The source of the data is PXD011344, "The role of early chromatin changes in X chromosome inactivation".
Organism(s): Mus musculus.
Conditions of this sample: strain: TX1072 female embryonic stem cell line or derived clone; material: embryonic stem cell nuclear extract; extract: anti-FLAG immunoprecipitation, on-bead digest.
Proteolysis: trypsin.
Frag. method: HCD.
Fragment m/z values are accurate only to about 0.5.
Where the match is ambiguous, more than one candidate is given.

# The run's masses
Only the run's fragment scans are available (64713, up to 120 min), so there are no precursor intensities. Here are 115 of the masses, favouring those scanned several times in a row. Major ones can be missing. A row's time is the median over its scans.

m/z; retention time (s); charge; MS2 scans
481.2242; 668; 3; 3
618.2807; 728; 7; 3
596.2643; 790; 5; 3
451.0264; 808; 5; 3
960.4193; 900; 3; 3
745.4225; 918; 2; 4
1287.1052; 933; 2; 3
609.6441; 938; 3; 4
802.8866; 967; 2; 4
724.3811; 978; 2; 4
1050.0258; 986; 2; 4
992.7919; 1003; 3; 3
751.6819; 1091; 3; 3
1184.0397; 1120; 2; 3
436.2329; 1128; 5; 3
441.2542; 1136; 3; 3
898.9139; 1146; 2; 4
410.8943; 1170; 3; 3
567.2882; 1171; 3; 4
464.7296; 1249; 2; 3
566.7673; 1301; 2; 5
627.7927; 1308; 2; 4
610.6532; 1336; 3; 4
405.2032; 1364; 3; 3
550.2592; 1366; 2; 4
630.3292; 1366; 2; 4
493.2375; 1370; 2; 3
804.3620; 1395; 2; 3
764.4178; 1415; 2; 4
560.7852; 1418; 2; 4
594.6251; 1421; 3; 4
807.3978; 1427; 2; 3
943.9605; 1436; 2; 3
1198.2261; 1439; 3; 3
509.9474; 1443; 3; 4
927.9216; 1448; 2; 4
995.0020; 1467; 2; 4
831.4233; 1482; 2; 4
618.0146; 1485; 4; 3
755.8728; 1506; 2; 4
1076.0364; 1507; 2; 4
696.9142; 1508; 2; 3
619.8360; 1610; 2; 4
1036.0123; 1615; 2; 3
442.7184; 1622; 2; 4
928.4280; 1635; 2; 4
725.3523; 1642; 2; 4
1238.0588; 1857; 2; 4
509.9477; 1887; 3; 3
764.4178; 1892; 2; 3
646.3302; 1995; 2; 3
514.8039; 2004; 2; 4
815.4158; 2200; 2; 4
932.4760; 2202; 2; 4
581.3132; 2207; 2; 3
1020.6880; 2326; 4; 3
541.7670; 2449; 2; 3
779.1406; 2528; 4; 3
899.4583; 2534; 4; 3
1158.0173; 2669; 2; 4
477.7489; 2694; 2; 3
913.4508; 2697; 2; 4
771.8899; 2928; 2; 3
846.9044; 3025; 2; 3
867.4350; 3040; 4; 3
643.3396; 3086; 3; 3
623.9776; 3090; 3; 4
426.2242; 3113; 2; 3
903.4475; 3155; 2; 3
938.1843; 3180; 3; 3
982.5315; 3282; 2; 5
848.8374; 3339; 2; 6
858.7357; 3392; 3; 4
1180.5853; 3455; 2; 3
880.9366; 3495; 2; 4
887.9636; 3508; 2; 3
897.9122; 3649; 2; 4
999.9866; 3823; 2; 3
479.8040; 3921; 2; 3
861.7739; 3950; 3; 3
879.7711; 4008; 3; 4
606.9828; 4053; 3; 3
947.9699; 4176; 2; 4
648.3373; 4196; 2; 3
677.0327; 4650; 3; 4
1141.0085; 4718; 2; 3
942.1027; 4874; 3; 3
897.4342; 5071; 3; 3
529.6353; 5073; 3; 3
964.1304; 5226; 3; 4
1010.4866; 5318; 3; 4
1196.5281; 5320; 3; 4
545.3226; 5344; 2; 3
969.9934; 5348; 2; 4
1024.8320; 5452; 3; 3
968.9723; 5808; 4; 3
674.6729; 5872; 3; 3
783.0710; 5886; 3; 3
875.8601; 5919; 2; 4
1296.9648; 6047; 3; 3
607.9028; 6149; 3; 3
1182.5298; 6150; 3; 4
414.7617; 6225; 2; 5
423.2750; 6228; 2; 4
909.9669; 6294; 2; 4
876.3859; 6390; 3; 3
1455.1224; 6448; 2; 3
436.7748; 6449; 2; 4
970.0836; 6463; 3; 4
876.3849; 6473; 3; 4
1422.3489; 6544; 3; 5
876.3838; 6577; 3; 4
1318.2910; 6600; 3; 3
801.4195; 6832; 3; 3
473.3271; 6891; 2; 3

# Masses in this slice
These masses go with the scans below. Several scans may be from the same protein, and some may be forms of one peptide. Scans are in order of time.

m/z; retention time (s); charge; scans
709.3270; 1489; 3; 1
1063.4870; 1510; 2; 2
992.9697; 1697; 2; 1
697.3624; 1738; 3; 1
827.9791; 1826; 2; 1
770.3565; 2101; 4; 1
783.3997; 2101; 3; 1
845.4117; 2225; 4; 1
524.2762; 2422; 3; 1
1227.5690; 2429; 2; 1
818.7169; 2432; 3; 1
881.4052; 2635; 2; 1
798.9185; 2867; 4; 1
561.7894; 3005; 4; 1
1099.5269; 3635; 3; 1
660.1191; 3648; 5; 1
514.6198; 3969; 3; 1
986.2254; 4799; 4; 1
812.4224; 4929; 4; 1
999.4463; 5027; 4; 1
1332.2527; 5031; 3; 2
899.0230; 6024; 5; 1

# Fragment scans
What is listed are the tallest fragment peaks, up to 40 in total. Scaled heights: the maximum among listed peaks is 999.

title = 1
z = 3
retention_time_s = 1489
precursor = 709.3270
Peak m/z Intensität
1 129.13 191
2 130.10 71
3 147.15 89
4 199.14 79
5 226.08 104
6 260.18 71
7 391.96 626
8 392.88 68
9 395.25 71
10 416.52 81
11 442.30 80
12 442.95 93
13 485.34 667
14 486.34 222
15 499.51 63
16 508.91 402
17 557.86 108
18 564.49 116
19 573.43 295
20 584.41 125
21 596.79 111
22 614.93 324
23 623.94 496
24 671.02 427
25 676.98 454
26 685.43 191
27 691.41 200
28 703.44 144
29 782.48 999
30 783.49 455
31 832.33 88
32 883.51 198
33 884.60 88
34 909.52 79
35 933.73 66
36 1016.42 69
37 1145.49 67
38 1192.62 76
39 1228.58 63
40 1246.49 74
Top hit: KRDSESES(ph)DETPTVPQLK
How sure: 85%
Close rivals: KRDSES(ph)ESDETPTVPQLK (prob. 5%); KRDS(ph)ESESDETPTVPQLK (prob. 5%)
The fragments leave the site open.
Fragment assignments (first sequence): y_1 at 147.15, y_2 at 260.18, y_4 at 485.34, y_5 at 584.41, y_6 at 685.43, y_7 at 782.48, y_7++ at 391.96, y_8 at 883.51, y_8++ at 442.30, y_10++ at 564.49, b_7 at 832.33, b_9++ at 557.86, b_16++ at 933.73, y_1-H2O at 129.13, b_9-H3PO4 at 1016.42, b_9-H3PO4++ at 508.91, b_10-H3PO4 at 1145.49, b_10-H3PO4++ at 573.43, b_11-H3PO4 at 1246.49, b_11-H3PO4++ at 623.94, b_11-H3PO4+++ or b_7++ at 416.52, prec-H3PO4+++ at 676.98, y_4 isotope at 486.34, y_7 isotope at 783.49, y_8 isotope at 884.60

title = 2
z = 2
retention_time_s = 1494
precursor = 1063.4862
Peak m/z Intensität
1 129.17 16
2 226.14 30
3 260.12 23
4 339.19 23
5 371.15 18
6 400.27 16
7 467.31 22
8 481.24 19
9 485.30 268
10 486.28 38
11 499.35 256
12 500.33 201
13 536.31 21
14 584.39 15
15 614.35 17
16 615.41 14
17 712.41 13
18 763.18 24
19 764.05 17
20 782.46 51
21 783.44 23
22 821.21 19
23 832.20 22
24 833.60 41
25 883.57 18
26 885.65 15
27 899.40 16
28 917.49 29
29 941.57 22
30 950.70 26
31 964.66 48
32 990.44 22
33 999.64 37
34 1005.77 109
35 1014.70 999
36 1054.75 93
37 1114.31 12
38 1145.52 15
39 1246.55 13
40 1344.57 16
Top hit: KRDSESES(ph)DETPTVPQLK
How sure: 50%
Close rivals: KRDS(ph)ESESDETPTVPQLK (prob. 30%); KRDSES(ph)ESDETPTVPQLK (prob. 20%)
The fragments leave the site open.
Fragment assignments (first sequence): y_2 at 260.12, y_4 at 485.30, y_5 at 584.39, y_7 at 782.46, y_8 at 883.57, b_7 at 832.20, b_11 at 1344.57, y_4-H2O at 467.31, y_17-H3PO4++ at 950.70, b_10-H3PO4 at 1145.52, b_11-H3PO4 at 1246.55, b_17-H3PO4++ at 941.57, prec-H3PO4++ at 1014.70, prec-H2O++ at 1054.75, y_4 isotope at 486.28, y_7 isotope at 783.44

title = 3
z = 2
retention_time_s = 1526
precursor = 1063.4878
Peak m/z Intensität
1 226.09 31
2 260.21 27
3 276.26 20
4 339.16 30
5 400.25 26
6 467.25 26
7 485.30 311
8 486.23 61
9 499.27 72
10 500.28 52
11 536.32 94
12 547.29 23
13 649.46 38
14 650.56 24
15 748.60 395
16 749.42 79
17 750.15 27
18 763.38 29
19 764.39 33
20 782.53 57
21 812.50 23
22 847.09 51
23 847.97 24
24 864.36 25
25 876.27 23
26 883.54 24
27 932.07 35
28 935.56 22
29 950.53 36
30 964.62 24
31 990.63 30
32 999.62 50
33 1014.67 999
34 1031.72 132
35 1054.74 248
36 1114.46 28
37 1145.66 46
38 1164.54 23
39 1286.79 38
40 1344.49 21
Top hit: KRDS(ph)ESESDETPTVPQLK
How sure: 35%
Close rivals: KRDSESES(ph)DETPTVPQLK (prob. 30%); KRDSES(ph)ESDETPTVPQLK (prob. 30%)
The fragments leave the site open.
Fragment assignments (first sequence): y_2 at 260.21, y_4 at 485.30, y_7 at 782.53, y_8 at 883.54, b_3 at 400.25, b_9 at 1114.46, b_11 at 1344.49, y_4-H2O at 467.25, y_7-H2O at 764.39, y_17-H3PO4++ at 950.53, b_10-H3PO4 at 1145.66, prec-H3PO4++ at 1014.67, prec-H2O++ at 1054.74, y_4 isotope at 486.23

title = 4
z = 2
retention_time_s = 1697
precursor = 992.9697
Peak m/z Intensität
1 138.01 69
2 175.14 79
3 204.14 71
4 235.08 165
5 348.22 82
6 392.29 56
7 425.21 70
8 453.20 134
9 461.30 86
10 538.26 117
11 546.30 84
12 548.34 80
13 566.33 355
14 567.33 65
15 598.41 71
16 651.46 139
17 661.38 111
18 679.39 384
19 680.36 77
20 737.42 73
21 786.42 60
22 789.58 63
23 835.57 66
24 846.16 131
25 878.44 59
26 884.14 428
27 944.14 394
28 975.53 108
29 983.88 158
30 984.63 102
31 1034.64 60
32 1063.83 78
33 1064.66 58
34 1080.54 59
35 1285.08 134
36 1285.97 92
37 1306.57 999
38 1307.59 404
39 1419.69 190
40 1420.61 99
Top hit: MSPHLLPESDVNEQSSSK
How sure: 90%
Fragment assignments: y_8 at 878.44, y_10 at 1080.54, y_12 at 1306.57, y_13 at 1419.69, y_15++ at 835.57, y_16++ at 884.14, b_4 at 453.20, b_5 at 566.33, b_6 at 679.39, b_14++ at 789.58, b_5-H2O at 548.34, b_6-H2O at 661.38, a_4 at 425.21, a_5 at 538.26, a_6 at 651.46, y_9-H2O or b_9-NH3 at 975.53, prec-H2O++ at 983.88, b_5 isotope at 567.33, b_6 isotope at 680.36, y_12 isotope at 1307.59, y_13 isotope at 1420.61

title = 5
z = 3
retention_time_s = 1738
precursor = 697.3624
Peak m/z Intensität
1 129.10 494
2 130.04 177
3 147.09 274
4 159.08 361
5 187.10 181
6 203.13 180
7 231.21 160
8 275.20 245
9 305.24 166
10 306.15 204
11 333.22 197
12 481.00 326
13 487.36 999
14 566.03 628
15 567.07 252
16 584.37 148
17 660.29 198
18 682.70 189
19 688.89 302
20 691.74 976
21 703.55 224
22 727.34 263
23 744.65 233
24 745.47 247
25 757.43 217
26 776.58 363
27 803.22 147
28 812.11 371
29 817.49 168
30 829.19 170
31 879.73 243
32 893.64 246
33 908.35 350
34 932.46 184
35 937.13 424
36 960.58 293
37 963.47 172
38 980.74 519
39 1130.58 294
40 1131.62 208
Top hit: (pyro)-QGLLDKHGKPTDNTPATWK
How sure: 99%
Fragment assignments: y_1 at 147.09, y_2 at 333.22, y_6 at 703.55, y_7 at 817.49, y_8 at 932.46, y_10 at 1130.58, y_10++ at 566.03, y_13++ at 727.34, b_9 at 960.58, b_9++ at 481.00, b_16++ at 829.19, b_17++ at 879.73, y_1-H2O at 129.10, y_5-H2O at 584.37, b_7-H2O at 757.43, b_18-H2O++ at 963.47, prec-H2O+++ at 691.74, immonium W at 159.08, y_10 isotope at 1131.62

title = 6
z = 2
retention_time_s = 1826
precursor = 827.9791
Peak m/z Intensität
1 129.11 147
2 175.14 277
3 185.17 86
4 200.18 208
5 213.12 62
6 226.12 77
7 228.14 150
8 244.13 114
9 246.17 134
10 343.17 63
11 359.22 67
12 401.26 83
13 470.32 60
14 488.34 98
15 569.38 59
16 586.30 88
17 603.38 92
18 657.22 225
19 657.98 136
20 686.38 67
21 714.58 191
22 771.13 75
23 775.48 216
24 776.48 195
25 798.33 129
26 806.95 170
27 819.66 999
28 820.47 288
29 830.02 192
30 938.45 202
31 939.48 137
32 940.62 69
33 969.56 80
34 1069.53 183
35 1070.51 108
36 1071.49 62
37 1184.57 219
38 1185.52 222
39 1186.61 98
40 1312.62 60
Top hit: LVEQLKEERELLR
How sure: 99%
Fragment assignments: y_1 at 175.14, y_3 at 401.26, y_5 at 686.38, y_9 at 1185.52, b_2 at 213.12, b_4 at 470.32, b_8 at 969.56, y_6-NH3 at 798.33, a_2 at 185.17, y_9 isotope at 1186.61

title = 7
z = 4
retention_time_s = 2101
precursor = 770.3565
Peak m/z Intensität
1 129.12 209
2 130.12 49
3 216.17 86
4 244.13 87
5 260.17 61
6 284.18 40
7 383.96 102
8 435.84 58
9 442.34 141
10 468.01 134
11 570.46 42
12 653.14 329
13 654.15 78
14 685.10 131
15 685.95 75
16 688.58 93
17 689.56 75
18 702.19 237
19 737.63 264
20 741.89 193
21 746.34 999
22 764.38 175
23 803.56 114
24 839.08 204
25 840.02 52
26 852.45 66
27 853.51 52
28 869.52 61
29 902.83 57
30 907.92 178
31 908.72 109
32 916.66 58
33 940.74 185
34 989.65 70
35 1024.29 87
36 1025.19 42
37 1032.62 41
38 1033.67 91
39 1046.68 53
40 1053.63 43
Top hit: MKDNEEREQNCDLAPSGEVS(ph)PVKPLGR
How sure: 60%
Close rivals: MKDNEEREQNCDLAPS(ph)GEVSPVKPLGR (prob. 15%)
The fragments leave the site open.
Fragment assignments (first sequence): y_4 at 442.34, y_5 at 570.46, y_7++ at 383.96, y_13++ at 702.19, y_14++ at 737.63, y_17++ at 902.83, y_25+++ at 940.74, b_2 at 260.17, b_13++ at 803.56, b_14++ at 839.08, y_9-H3PO4++ at 468.01, y_13-H3PO4+++ at 435.84, y_14-H3PO4++ at 688.58, y_25-H3PO4+++ at 907.92, y_13-H3PO4++ or y_12++ at 653.14, y_19++ or b_18++ at 1024.29, prec-H3PO4++++ at 746.34

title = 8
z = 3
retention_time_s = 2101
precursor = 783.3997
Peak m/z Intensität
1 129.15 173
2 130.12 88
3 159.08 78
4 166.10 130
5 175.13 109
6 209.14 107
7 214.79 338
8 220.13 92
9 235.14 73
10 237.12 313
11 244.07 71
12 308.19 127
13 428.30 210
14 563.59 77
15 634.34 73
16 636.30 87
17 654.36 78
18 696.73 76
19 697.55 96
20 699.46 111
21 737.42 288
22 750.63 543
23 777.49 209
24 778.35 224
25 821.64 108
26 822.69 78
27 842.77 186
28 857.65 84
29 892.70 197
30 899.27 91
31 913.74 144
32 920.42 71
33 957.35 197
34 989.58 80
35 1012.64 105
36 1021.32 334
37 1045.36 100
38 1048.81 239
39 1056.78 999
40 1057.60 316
Top hit: VHAQEAAIIASMPGAQETDPRR
How sure: 90%
Fragment assignments: y_1 at 175.13, y_2++ at 166.10, y_3 at 428.30, y_3++ at 214.79, y_15++ at 821.64, y_17++ at 892.70, y_18++ at 957.35, y_19++ at 1021.32, y_20++ at 1056.78, y_21+++ at 750.63, b_2 at 237.12, b_3 at 308.19, b_6 at 636.30, a_2 at 209.14, prec-H2O+++ at 777.49

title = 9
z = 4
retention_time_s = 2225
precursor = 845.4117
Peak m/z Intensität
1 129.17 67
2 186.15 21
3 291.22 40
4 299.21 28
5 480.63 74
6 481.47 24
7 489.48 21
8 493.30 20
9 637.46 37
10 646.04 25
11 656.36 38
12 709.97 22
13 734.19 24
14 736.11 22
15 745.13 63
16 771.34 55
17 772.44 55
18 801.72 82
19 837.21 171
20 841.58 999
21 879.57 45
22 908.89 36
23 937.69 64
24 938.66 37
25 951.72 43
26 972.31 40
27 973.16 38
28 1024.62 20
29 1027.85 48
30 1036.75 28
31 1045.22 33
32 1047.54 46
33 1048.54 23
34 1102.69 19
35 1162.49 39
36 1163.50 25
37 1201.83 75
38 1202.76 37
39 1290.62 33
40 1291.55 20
Top hit: QGLLDKHGKPTDNTPATWKQDYIDYSDSGK
How sure: 99%
Fragment assignments: y_3 at 291.22, y_5 at 493.30, y_6 at 656.36, y_7 at 771.34, y_9 at 1047.54, y_10 at 1162.49, y_11 at 1290.62, y_12++ at 709.97, y_16++ at 937.69, y_21++ at 1201.83, b_3 at 299.21, b_9++ at 489.48, b_16++ at 837.21, y_1-H2O at 129.17, b_6-H2O at 637.46, y_21+++ or b_15++ at 801.72, y_9 isotope at 1048.54, y_10 isotope at 1163.50, y_11 isotope at 1291.55

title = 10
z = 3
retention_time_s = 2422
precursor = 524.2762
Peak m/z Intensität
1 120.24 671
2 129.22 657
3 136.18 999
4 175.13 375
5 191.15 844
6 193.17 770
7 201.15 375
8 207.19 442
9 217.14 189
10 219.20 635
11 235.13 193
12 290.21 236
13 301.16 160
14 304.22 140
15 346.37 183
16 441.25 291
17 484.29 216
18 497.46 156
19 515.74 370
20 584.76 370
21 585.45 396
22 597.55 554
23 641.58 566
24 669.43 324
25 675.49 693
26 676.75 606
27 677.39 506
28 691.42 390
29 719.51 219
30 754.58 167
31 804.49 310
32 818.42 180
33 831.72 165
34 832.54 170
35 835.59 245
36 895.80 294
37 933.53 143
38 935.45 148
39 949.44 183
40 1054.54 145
Top hit: AFALNSYLHIHER
How sure: 99%
Fragment assignments: y_1 at 175.13, y_2 at 304.22, y_3 at 441.25, y_5 at 691.42, y_6 at 804.49, y_7++ at 484.29, y_8 at 1054.54, y_9++ at 584.76, y_10++ at 641.58, y_11++ at 676.75, b_2 at 219.20, b_3 at 290.21, b_2-H2O at 201.15, a_2 at 191.15, y_5++ or y_8-H2O+++ at 346.37, immonium F at 120.24, immonium Y at 136.18

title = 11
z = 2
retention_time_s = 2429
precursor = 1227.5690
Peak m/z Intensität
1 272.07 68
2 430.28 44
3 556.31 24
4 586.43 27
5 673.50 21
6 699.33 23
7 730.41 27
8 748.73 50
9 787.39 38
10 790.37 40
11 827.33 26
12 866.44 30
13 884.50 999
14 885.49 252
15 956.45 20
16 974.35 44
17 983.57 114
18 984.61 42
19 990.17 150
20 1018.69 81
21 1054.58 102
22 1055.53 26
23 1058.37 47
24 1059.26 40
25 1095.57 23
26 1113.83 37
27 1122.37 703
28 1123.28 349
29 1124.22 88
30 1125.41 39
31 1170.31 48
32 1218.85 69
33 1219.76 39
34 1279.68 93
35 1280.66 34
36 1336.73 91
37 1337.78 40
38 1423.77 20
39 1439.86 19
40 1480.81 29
Top hit: VDCTGPGSGAEGSGPGAAVPGGSGVGTPR
How sure: 99%
Fragment assignments: y_2 at 272.07, y_4 at 430.28, y_6 at 586.43, y_7 at 673.50, y_8 at 730.41, y_9 at 787.39, y_10 at 884.50, y_11 at 983.57, y_12 at 1054.58, y_15 at 1279.68, y_16 at 1336.73, y_17 at 1423.77, y_18 at 1480.81, y_24++ at 990.17, y_25++ at 1018.69, b_11 at 974.35, y_10-H2O at 866.44, b_8-H2O at 699.33, b_10-H2O at 827.33, b_11-H2O at 956.45, y_10 isotope at 885.49, y_11 isotope at 984.61, y_12 isotope at 1055.53, y_15 isotope at 1280.66, y_16 isotope at 1337.78

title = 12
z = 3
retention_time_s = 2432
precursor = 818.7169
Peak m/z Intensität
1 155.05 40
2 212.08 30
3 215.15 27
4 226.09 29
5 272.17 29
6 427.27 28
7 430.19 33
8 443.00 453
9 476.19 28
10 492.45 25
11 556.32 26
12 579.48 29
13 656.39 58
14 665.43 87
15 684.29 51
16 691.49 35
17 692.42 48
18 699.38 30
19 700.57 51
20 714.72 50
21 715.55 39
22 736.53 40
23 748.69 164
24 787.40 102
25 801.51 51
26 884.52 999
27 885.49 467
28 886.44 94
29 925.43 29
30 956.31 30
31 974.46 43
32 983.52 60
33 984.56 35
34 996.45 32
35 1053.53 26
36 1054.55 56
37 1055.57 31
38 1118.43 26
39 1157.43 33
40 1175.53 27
Same neutral mass as scan 11, in a different charge state and at about the same time. Recurring here: scan 11's b_11, y_2, y_4, y_9, y_10, y_11 and y_12.
Top hit: VDCTGPGSGAEGSGPGAAVPGGSGVGTPR
How sure: 90%
Fragment assignments: y_2 at 272.17, y_4 at 430.19, y_9 at 787.40, y_10 at 884.52, y_10++ at 443.00, y_11 at 983.52, y_11++ at 492.45, y_12 at 1054.55, b_2 at 215.15, b_5 at 476.19, b_11 at 974.46, b_13 at 1118.43, b_14 at 1175.53, b_16++ at 665.43, b_18++ at 736.53, b_11-H2O at 956.31, b_14-H2O at 1157.43, y_10 isotope at 885.49, y_11 isotope at 984.56, y_12 isotope at 1055.57

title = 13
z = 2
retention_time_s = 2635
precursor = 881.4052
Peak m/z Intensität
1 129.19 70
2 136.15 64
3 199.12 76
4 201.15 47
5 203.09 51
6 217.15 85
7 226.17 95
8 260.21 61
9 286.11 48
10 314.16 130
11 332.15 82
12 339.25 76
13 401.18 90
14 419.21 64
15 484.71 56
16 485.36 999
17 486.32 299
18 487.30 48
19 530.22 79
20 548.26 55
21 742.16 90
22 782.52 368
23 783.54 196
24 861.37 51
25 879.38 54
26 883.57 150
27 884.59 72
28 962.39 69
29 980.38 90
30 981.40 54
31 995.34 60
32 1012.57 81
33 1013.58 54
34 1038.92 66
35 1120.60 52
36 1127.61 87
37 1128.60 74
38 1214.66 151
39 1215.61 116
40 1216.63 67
Relative to scan 1, this peptide measures about 364.16 Da lighter. Shared peaks include that scan's y_2, y_4, y_7 and y_8.
Top hit: DSESESDETPTVPQLK
How sure: 99%
Fragment assignments: y_2 at 260.21, y_4 at 485.36, y_7 at 782.52, y_8 at 883.57, y_9 at 1012.57, y_10 at 1127.61, y_11 at 1214.66, b_2 at 203.09, b_3 at 332.15, b_4 at 419.21, b_5 at 548.26, b_8 at 879.38, b_9 at 980.38, y_1-H2O at 129.19, b_3-H2O at 314.16, b_4-H2O at 401.18, b_5-H2O at 530.22, b_8-H2O at 861.37, b_9-H2O at 962.39, y_4 isotope at 486.32, y_7 isotope at 783.54, y_8 isotope at 884.59, b_9 isotope at 981.40, y_9 isotope at 1013.58, y_10 isotope at 1128.60, y_11 isotope at 1215.61

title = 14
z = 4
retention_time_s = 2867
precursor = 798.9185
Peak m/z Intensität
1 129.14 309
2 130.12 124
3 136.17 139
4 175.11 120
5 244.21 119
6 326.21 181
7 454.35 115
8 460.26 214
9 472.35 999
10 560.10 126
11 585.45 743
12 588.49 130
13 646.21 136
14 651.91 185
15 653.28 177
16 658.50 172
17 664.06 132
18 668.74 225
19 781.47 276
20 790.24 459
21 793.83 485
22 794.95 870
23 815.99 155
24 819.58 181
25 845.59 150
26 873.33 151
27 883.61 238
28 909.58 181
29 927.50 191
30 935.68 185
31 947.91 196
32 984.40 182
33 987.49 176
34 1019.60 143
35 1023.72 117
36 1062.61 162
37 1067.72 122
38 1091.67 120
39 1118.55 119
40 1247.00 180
Top hit: KDRKPLQEDDVAEIQHAEEFLIKPESK
How sure: 90%
Fragment assignments: y_4 at 460.26, y_5 at 588.49, b_2 at 244.21, b_14++ at 819.58, b_15++ at 883.61, b_20+++ at 793.83, b_21++ at 1247.00, y_1-H2O at 129.14, b_17++ or b_25+++ at 987.49

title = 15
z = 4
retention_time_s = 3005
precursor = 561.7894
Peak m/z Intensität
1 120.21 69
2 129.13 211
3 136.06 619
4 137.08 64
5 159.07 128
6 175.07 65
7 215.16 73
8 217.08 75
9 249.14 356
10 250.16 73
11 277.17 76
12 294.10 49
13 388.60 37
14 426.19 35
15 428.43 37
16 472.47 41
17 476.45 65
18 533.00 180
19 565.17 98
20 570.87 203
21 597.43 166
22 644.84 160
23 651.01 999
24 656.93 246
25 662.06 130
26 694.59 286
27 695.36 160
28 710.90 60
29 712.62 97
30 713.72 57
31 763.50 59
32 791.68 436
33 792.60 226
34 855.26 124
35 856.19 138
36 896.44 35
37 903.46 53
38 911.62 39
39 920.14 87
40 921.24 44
Top hit: YLEEKGTTEEICQIYLRR
How sure: 99%
Fragment assignments: y_1 at 175.07, y_7++ at 476.45, y_8++ at 533.00, y_9++ at 597.43, y_10++ at 662.06, y_11++ at 712.62, y_13++ at 791.68, y_14++ at 855.26, y_14+++ at 570.87, y_15++ at 920.14, y_16+++ at 656.93, y_17+++ at 694.59, b_2 at 277.17, a_2 at 249.14, immonium Y at 136.06

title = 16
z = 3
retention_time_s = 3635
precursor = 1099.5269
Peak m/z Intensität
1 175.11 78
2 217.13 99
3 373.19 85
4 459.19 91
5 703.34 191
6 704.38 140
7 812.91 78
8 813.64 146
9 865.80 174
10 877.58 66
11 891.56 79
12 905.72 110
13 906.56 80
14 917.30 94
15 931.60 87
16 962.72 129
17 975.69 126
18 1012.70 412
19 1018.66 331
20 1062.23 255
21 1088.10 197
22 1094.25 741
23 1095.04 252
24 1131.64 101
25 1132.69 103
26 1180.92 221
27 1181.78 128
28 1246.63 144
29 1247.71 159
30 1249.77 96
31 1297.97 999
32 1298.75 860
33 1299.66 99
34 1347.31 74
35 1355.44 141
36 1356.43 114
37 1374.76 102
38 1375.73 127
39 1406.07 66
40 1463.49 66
Top hit: IMQNTDPHSQEYVEHLKDEAQVCAIIER
How sure: 99%
Fragment assignments: y_1 at 175.11, y_6 at 704.38, y_8 at 931.60, y_10 at 1131.64, y_11 at 1246.63, y_12 at 1374.76, y_14++ at 812.91, y_15++ at 877.58, y_20++ at 1180.92, y_22++ at 1297.97, y_23++ at 1355.44, y_24++ at 1406.07, y_25+++ at 975.69, y_27+++ at 1062.23, b_3 at 373.19, b_6 at 703.34, b_15++ at 905.72, b_21++ at 1247.71, a_2 at 217.13

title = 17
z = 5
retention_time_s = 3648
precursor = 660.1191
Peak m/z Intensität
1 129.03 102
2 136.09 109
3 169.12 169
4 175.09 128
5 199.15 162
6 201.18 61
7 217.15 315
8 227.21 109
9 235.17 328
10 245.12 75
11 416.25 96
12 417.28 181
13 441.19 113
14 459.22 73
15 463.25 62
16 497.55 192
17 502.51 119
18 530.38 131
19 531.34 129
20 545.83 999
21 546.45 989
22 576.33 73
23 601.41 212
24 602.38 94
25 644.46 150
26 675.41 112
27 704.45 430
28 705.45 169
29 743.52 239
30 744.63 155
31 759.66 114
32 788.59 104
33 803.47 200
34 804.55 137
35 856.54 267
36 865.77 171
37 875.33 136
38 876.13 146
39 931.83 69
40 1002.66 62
Top hit: IMQNTDPHSQEYVEHLKDEAQVCAIIER
How sure: 90%
Fragment assignments: y_1 at 175.09, y_3 at 417.28, y_4 at 530.38, y_5 at 601.41, y_6 at 704.45, y_7 at 803.47, y_9 at 1002.66, b_2 at 245.12, b_2-H2O at 227.21, a_2 at 217.15, a_4 at 459.22, immonium Y at 136.09, y_5 isotope at 602.38, y_6 isotope at 705.45

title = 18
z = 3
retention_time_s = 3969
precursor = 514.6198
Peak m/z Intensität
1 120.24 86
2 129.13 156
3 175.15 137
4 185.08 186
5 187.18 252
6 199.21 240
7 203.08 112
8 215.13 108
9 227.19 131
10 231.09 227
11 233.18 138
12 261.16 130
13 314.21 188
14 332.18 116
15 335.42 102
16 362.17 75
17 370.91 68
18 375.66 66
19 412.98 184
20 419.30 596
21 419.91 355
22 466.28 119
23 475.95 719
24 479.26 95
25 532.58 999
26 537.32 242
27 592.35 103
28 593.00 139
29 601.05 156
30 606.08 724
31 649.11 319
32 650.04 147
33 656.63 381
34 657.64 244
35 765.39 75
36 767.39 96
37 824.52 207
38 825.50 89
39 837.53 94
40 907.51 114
Top hit: DDTFLLPAPLQRR
How sure: 99%
Fragment assignments: y_1 at 175.15, y_5++ at 335.42, y_6++ at 370.91, y_7 at 837.53, y_7++ at 419.30, y_8++ at 475.95, y_9++ at 532.58, y_10++ at 606.08, y_11++ at 656.63, b_2 at 231.09, b_3 at 332.18, b_4 at 479.26, b_5 at 592.35, a_2 at 203.08, y_2-NH3 or b_3-H2O at 314.21, immonium F at 120.24

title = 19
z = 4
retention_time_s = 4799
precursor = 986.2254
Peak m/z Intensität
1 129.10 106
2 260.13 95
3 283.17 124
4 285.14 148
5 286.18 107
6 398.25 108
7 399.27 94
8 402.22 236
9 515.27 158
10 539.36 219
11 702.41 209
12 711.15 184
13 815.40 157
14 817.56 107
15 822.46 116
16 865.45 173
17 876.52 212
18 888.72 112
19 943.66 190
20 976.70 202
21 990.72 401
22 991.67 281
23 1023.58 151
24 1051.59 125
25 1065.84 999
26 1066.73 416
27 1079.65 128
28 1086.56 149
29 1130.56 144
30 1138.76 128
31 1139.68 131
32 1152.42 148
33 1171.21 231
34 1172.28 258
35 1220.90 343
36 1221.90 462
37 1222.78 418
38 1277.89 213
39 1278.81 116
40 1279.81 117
Top hit: VRPVYNFFECENPSEPFGASVTIDGVTYGSGTASSKK via the M+1 peak
How sure: 90%
Fragment assignments: y_9 at 822.46, y_11 at 1086.56, y_20++ at 943.66, y_22++ at 1065.84, y_25++ at 1221.90, y_25+++ at 815.40, b_7 at 876.52, b_8 at 1023.58, b_9 at 1152.42

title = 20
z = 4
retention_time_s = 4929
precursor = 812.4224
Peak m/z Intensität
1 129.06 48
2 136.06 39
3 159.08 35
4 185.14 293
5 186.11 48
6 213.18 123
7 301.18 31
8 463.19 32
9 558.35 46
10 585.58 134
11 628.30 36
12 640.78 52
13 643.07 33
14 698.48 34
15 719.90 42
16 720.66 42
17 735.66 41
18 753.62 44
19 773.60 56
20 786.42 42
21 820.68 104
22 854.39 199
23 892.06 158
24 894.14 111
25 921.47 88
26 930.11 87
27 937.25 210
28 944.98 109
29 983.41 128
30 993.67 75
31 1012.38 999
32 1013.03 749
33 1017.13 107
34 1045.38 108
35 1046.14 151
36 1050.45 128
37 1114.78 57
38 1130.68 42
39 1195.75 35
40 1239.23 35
Top hit: LVSDANEQYKLISDTVGQRVDEIDAAIQR
How sure: 90%
Fragment assignments: y_5 at 558.35, y_7 at 786.42, y_17++ at 937.25, y_18++ at 993.67, y_21++ at 1195.75, y_24+++ at 921.47, y_25+++ at 944.98, y_26+++ at 983.41, y_27+++ at 1012.38, y_28+++ at 1045.38, b_2 at 213.18, b_10-H2O at 1130.68, a_2 at 185.14, y_19++ or b_19-H2O++ at 1050.45, immonium Y at 136.06

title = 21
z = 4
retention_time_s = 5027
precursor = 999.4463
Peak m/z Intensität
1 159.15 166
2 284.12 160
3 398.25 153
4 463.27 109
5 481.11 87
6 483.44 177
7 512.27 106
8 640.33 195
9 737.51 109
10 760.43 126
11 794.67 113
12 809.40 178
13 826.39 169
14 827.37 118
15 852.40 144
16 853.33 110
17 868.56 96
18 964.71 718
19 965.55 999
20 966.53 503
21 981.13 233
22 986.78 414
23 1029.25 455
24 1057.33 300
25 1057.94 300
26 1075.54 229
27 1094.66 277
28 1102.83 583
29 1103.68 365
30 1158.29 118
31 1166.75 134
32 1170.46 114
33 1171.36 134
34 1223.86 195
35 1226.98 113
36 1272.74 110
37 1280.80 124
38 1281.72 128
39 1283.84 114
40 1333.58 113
Top hit: DAPWNNQPDPNWNNQFEGPWNNQHEPPPWGGAQR
How sure: 90%
Fragment assignments: y_8 at 868.56, y_9 at 965.55, y_9++ at 483.44, y_10 at 1094.66, y_13++ at 737.51, y_14++ at 794.67, y_17++ at 964.71, y_18++ at 1029.25, y_19++ at 1102.83, y_20++ at 1166.75, y_21++ at 1223.86, y_22++ at 1280.80, y_25+++ at 986.78, y_27+++ at 1057.33, b_3 at 284.12, b_7 at 826.39, b_7-NH3 at 809.40, immonium W at 159.15, y_9 isotope at 966.53

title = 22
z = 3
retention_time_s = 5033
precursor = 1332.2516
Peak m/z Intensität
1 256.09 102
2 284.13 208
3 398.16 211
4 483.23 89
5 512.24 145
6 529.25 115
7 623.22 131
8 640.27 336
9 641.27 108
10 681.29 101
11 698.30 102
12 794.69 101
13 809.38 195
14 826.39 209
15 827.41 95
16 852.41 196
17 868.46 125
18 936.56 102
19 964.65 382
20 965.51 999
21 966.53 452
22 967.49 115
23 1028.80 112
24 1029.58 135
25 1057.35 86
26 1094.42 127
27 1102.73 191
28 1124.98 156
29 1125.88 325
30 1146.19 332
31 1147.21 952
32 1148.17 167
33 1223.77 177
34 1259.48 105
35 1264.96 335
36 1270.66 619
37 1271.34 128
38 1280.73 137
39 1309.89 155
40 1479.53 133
Same neutral mass as scan 21, at another charge and at about the same time. Recurring here: that scan's y_9++, y_10, y_14++, y_17++, y_18++, y_21++, y_22++ and y_27+++.
Top hit: DAPWNNQPDPNWNNQFEGPWNNQHEPPPWGGAQR
How sure: 90%
Fragment assignments: y_8 at 868.46, y_9 at 965.51, y_9++ at 483.23, y_10 at 1094.42, y_14++ at 794.69, y_17++ at 964.65, y_18++ at 1028.80, y_21++ at 1223.77, y_22++ at 1280.73, y_25++ at 1479.53, y_27+++ at 1057.35, y_32+++ at 1270.66, b_3 at 284.13, b_6 at 698.30, b_7 at 826.39, b_6-NH3 at 681.29, b_7-NH3 at 809.38, a_3 at 256.09, y_19++ or b_19-H2O++ at 1102.73, b_7 isotope at 827.41, y_9 isotope at 966.53

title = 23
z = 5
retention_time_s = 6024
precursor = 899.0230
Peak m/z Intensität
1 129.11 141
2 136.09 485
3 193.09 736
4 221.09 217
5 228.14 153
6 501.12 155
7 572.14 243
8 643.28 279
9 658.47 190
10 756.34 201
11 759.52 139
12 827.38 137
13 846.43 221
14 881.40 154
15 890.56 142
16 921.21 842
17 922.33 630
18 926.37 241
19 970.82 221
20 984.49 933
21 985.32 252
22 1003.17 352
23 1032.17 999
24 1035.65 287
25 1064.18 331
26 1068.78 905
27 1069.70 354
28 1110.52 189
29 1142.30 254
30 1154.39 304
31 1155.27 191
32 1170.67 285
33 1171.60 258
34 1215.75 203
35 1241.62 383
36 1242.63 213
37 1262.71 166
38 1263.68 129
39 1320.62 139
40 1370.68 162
Top hit: no reliable match

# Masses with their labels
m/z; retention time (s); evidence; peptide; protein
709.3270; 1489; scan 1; KRDSESES(ph)DETPTVPQLK (site uncertain); Dkc1
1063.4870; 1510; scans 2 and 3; KRDSESES(ph)DETPTVPQLK (site uncertain); Dkc1
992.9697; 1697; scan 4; MSPHLLPESDVNEQSSSK; Pop1
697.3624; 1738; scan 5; (pyro)-QGLLDKHGKPTDNTPATWK; Dkc1
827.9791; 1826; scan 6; LVEQLKEERELLR; Luc7l3
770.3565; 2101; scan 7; MKDNEEREQNCDLAPSGEVS(ph)PVKPLGR (uncertain); Dgcr8, if the peptide is right
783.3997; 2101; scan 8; VHAQEAAIIASMPGAQETDPRR; Pop1
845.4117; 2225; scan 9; QGLLDKHGKPTDNTPATWKQDYIDYSDSGK; Dkc1
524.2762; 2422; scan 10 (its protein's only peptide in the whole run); AFALNSYLHIHER; Zfp951 (rests on one peptide)
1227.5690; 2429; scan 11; VDCTGPGSGAEGSGPGAAVPGGSGVGTPR; Taf4
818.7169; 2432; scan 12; VDCTGPGSGAEGSGPGAAVPGGSGVGTPR; Taf4
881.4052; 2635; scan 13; DSESESDETPTVPQLK; Dkc1
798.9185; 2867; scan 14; KDRKPLQEDDVAEIQHAEEFLIKPESK; Dkc1
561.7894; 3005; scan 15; YLEEKGTTEEICQIYLRR; Eif3c
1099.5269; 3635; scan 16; IMQNTDPHSQEYVEHLKDEAQVCAIIER; Eif3c
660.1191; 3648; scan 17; IMQNTDPHSQEYVEHLKDEAQVCAIIER; Eif3c
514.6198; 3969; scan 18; DDTFLLPAPLQRR; Taf4
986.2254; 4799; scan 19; VRPVYNFFECENPSEPFGASVTIDGVTYGSGTASSKK via the M+1 peak; Dgcr8
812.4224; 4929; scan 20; LVSDANEQYKLISDTVGQRVDEIDAAIQR; -
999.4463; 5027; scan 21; DAPWNNQPDPNWNNQFEGPWNNQHEPPPWGGAQR; Cherp
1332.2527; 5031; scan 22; DAPWNNQPDPNWNNQFEGPWNNQHEPPPWGGAQR; Cherp
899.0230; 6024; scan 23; not assigned; -

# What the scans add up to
- Scans 1, 2, 3, 5, 9, 13 and 14: 5 peptides of H/ACA ribonucleoprotein complex subunit DKC1 (Dkc1, Q9ESX5). These scans cover residues 17-43, 395-424 and 448-465 of its 509 residues.
- Scans 4 and 8: 2 peptides of Processing of 1, ribonuclease P/MRP family, (S. cerevisiae) (Pop1, Q8K205). These scans cover residues 61-78 and 749-770 of its 1045 residues.
- Scans 11, 12 and 18: 2 peptides of TATA-box binding protein associated factor 4 (Taf4, E9QAP7). These scans cover residues 826-838 and 977-1005 of its 1042 residues.
- Scans 15, 16 and 17: 2 peptides of Eukaryotic translation initiation factor 3 subunit C (Eif3c, Q8R1B4). These scans cover residues 456-483 and 487-504 of its 911 residues.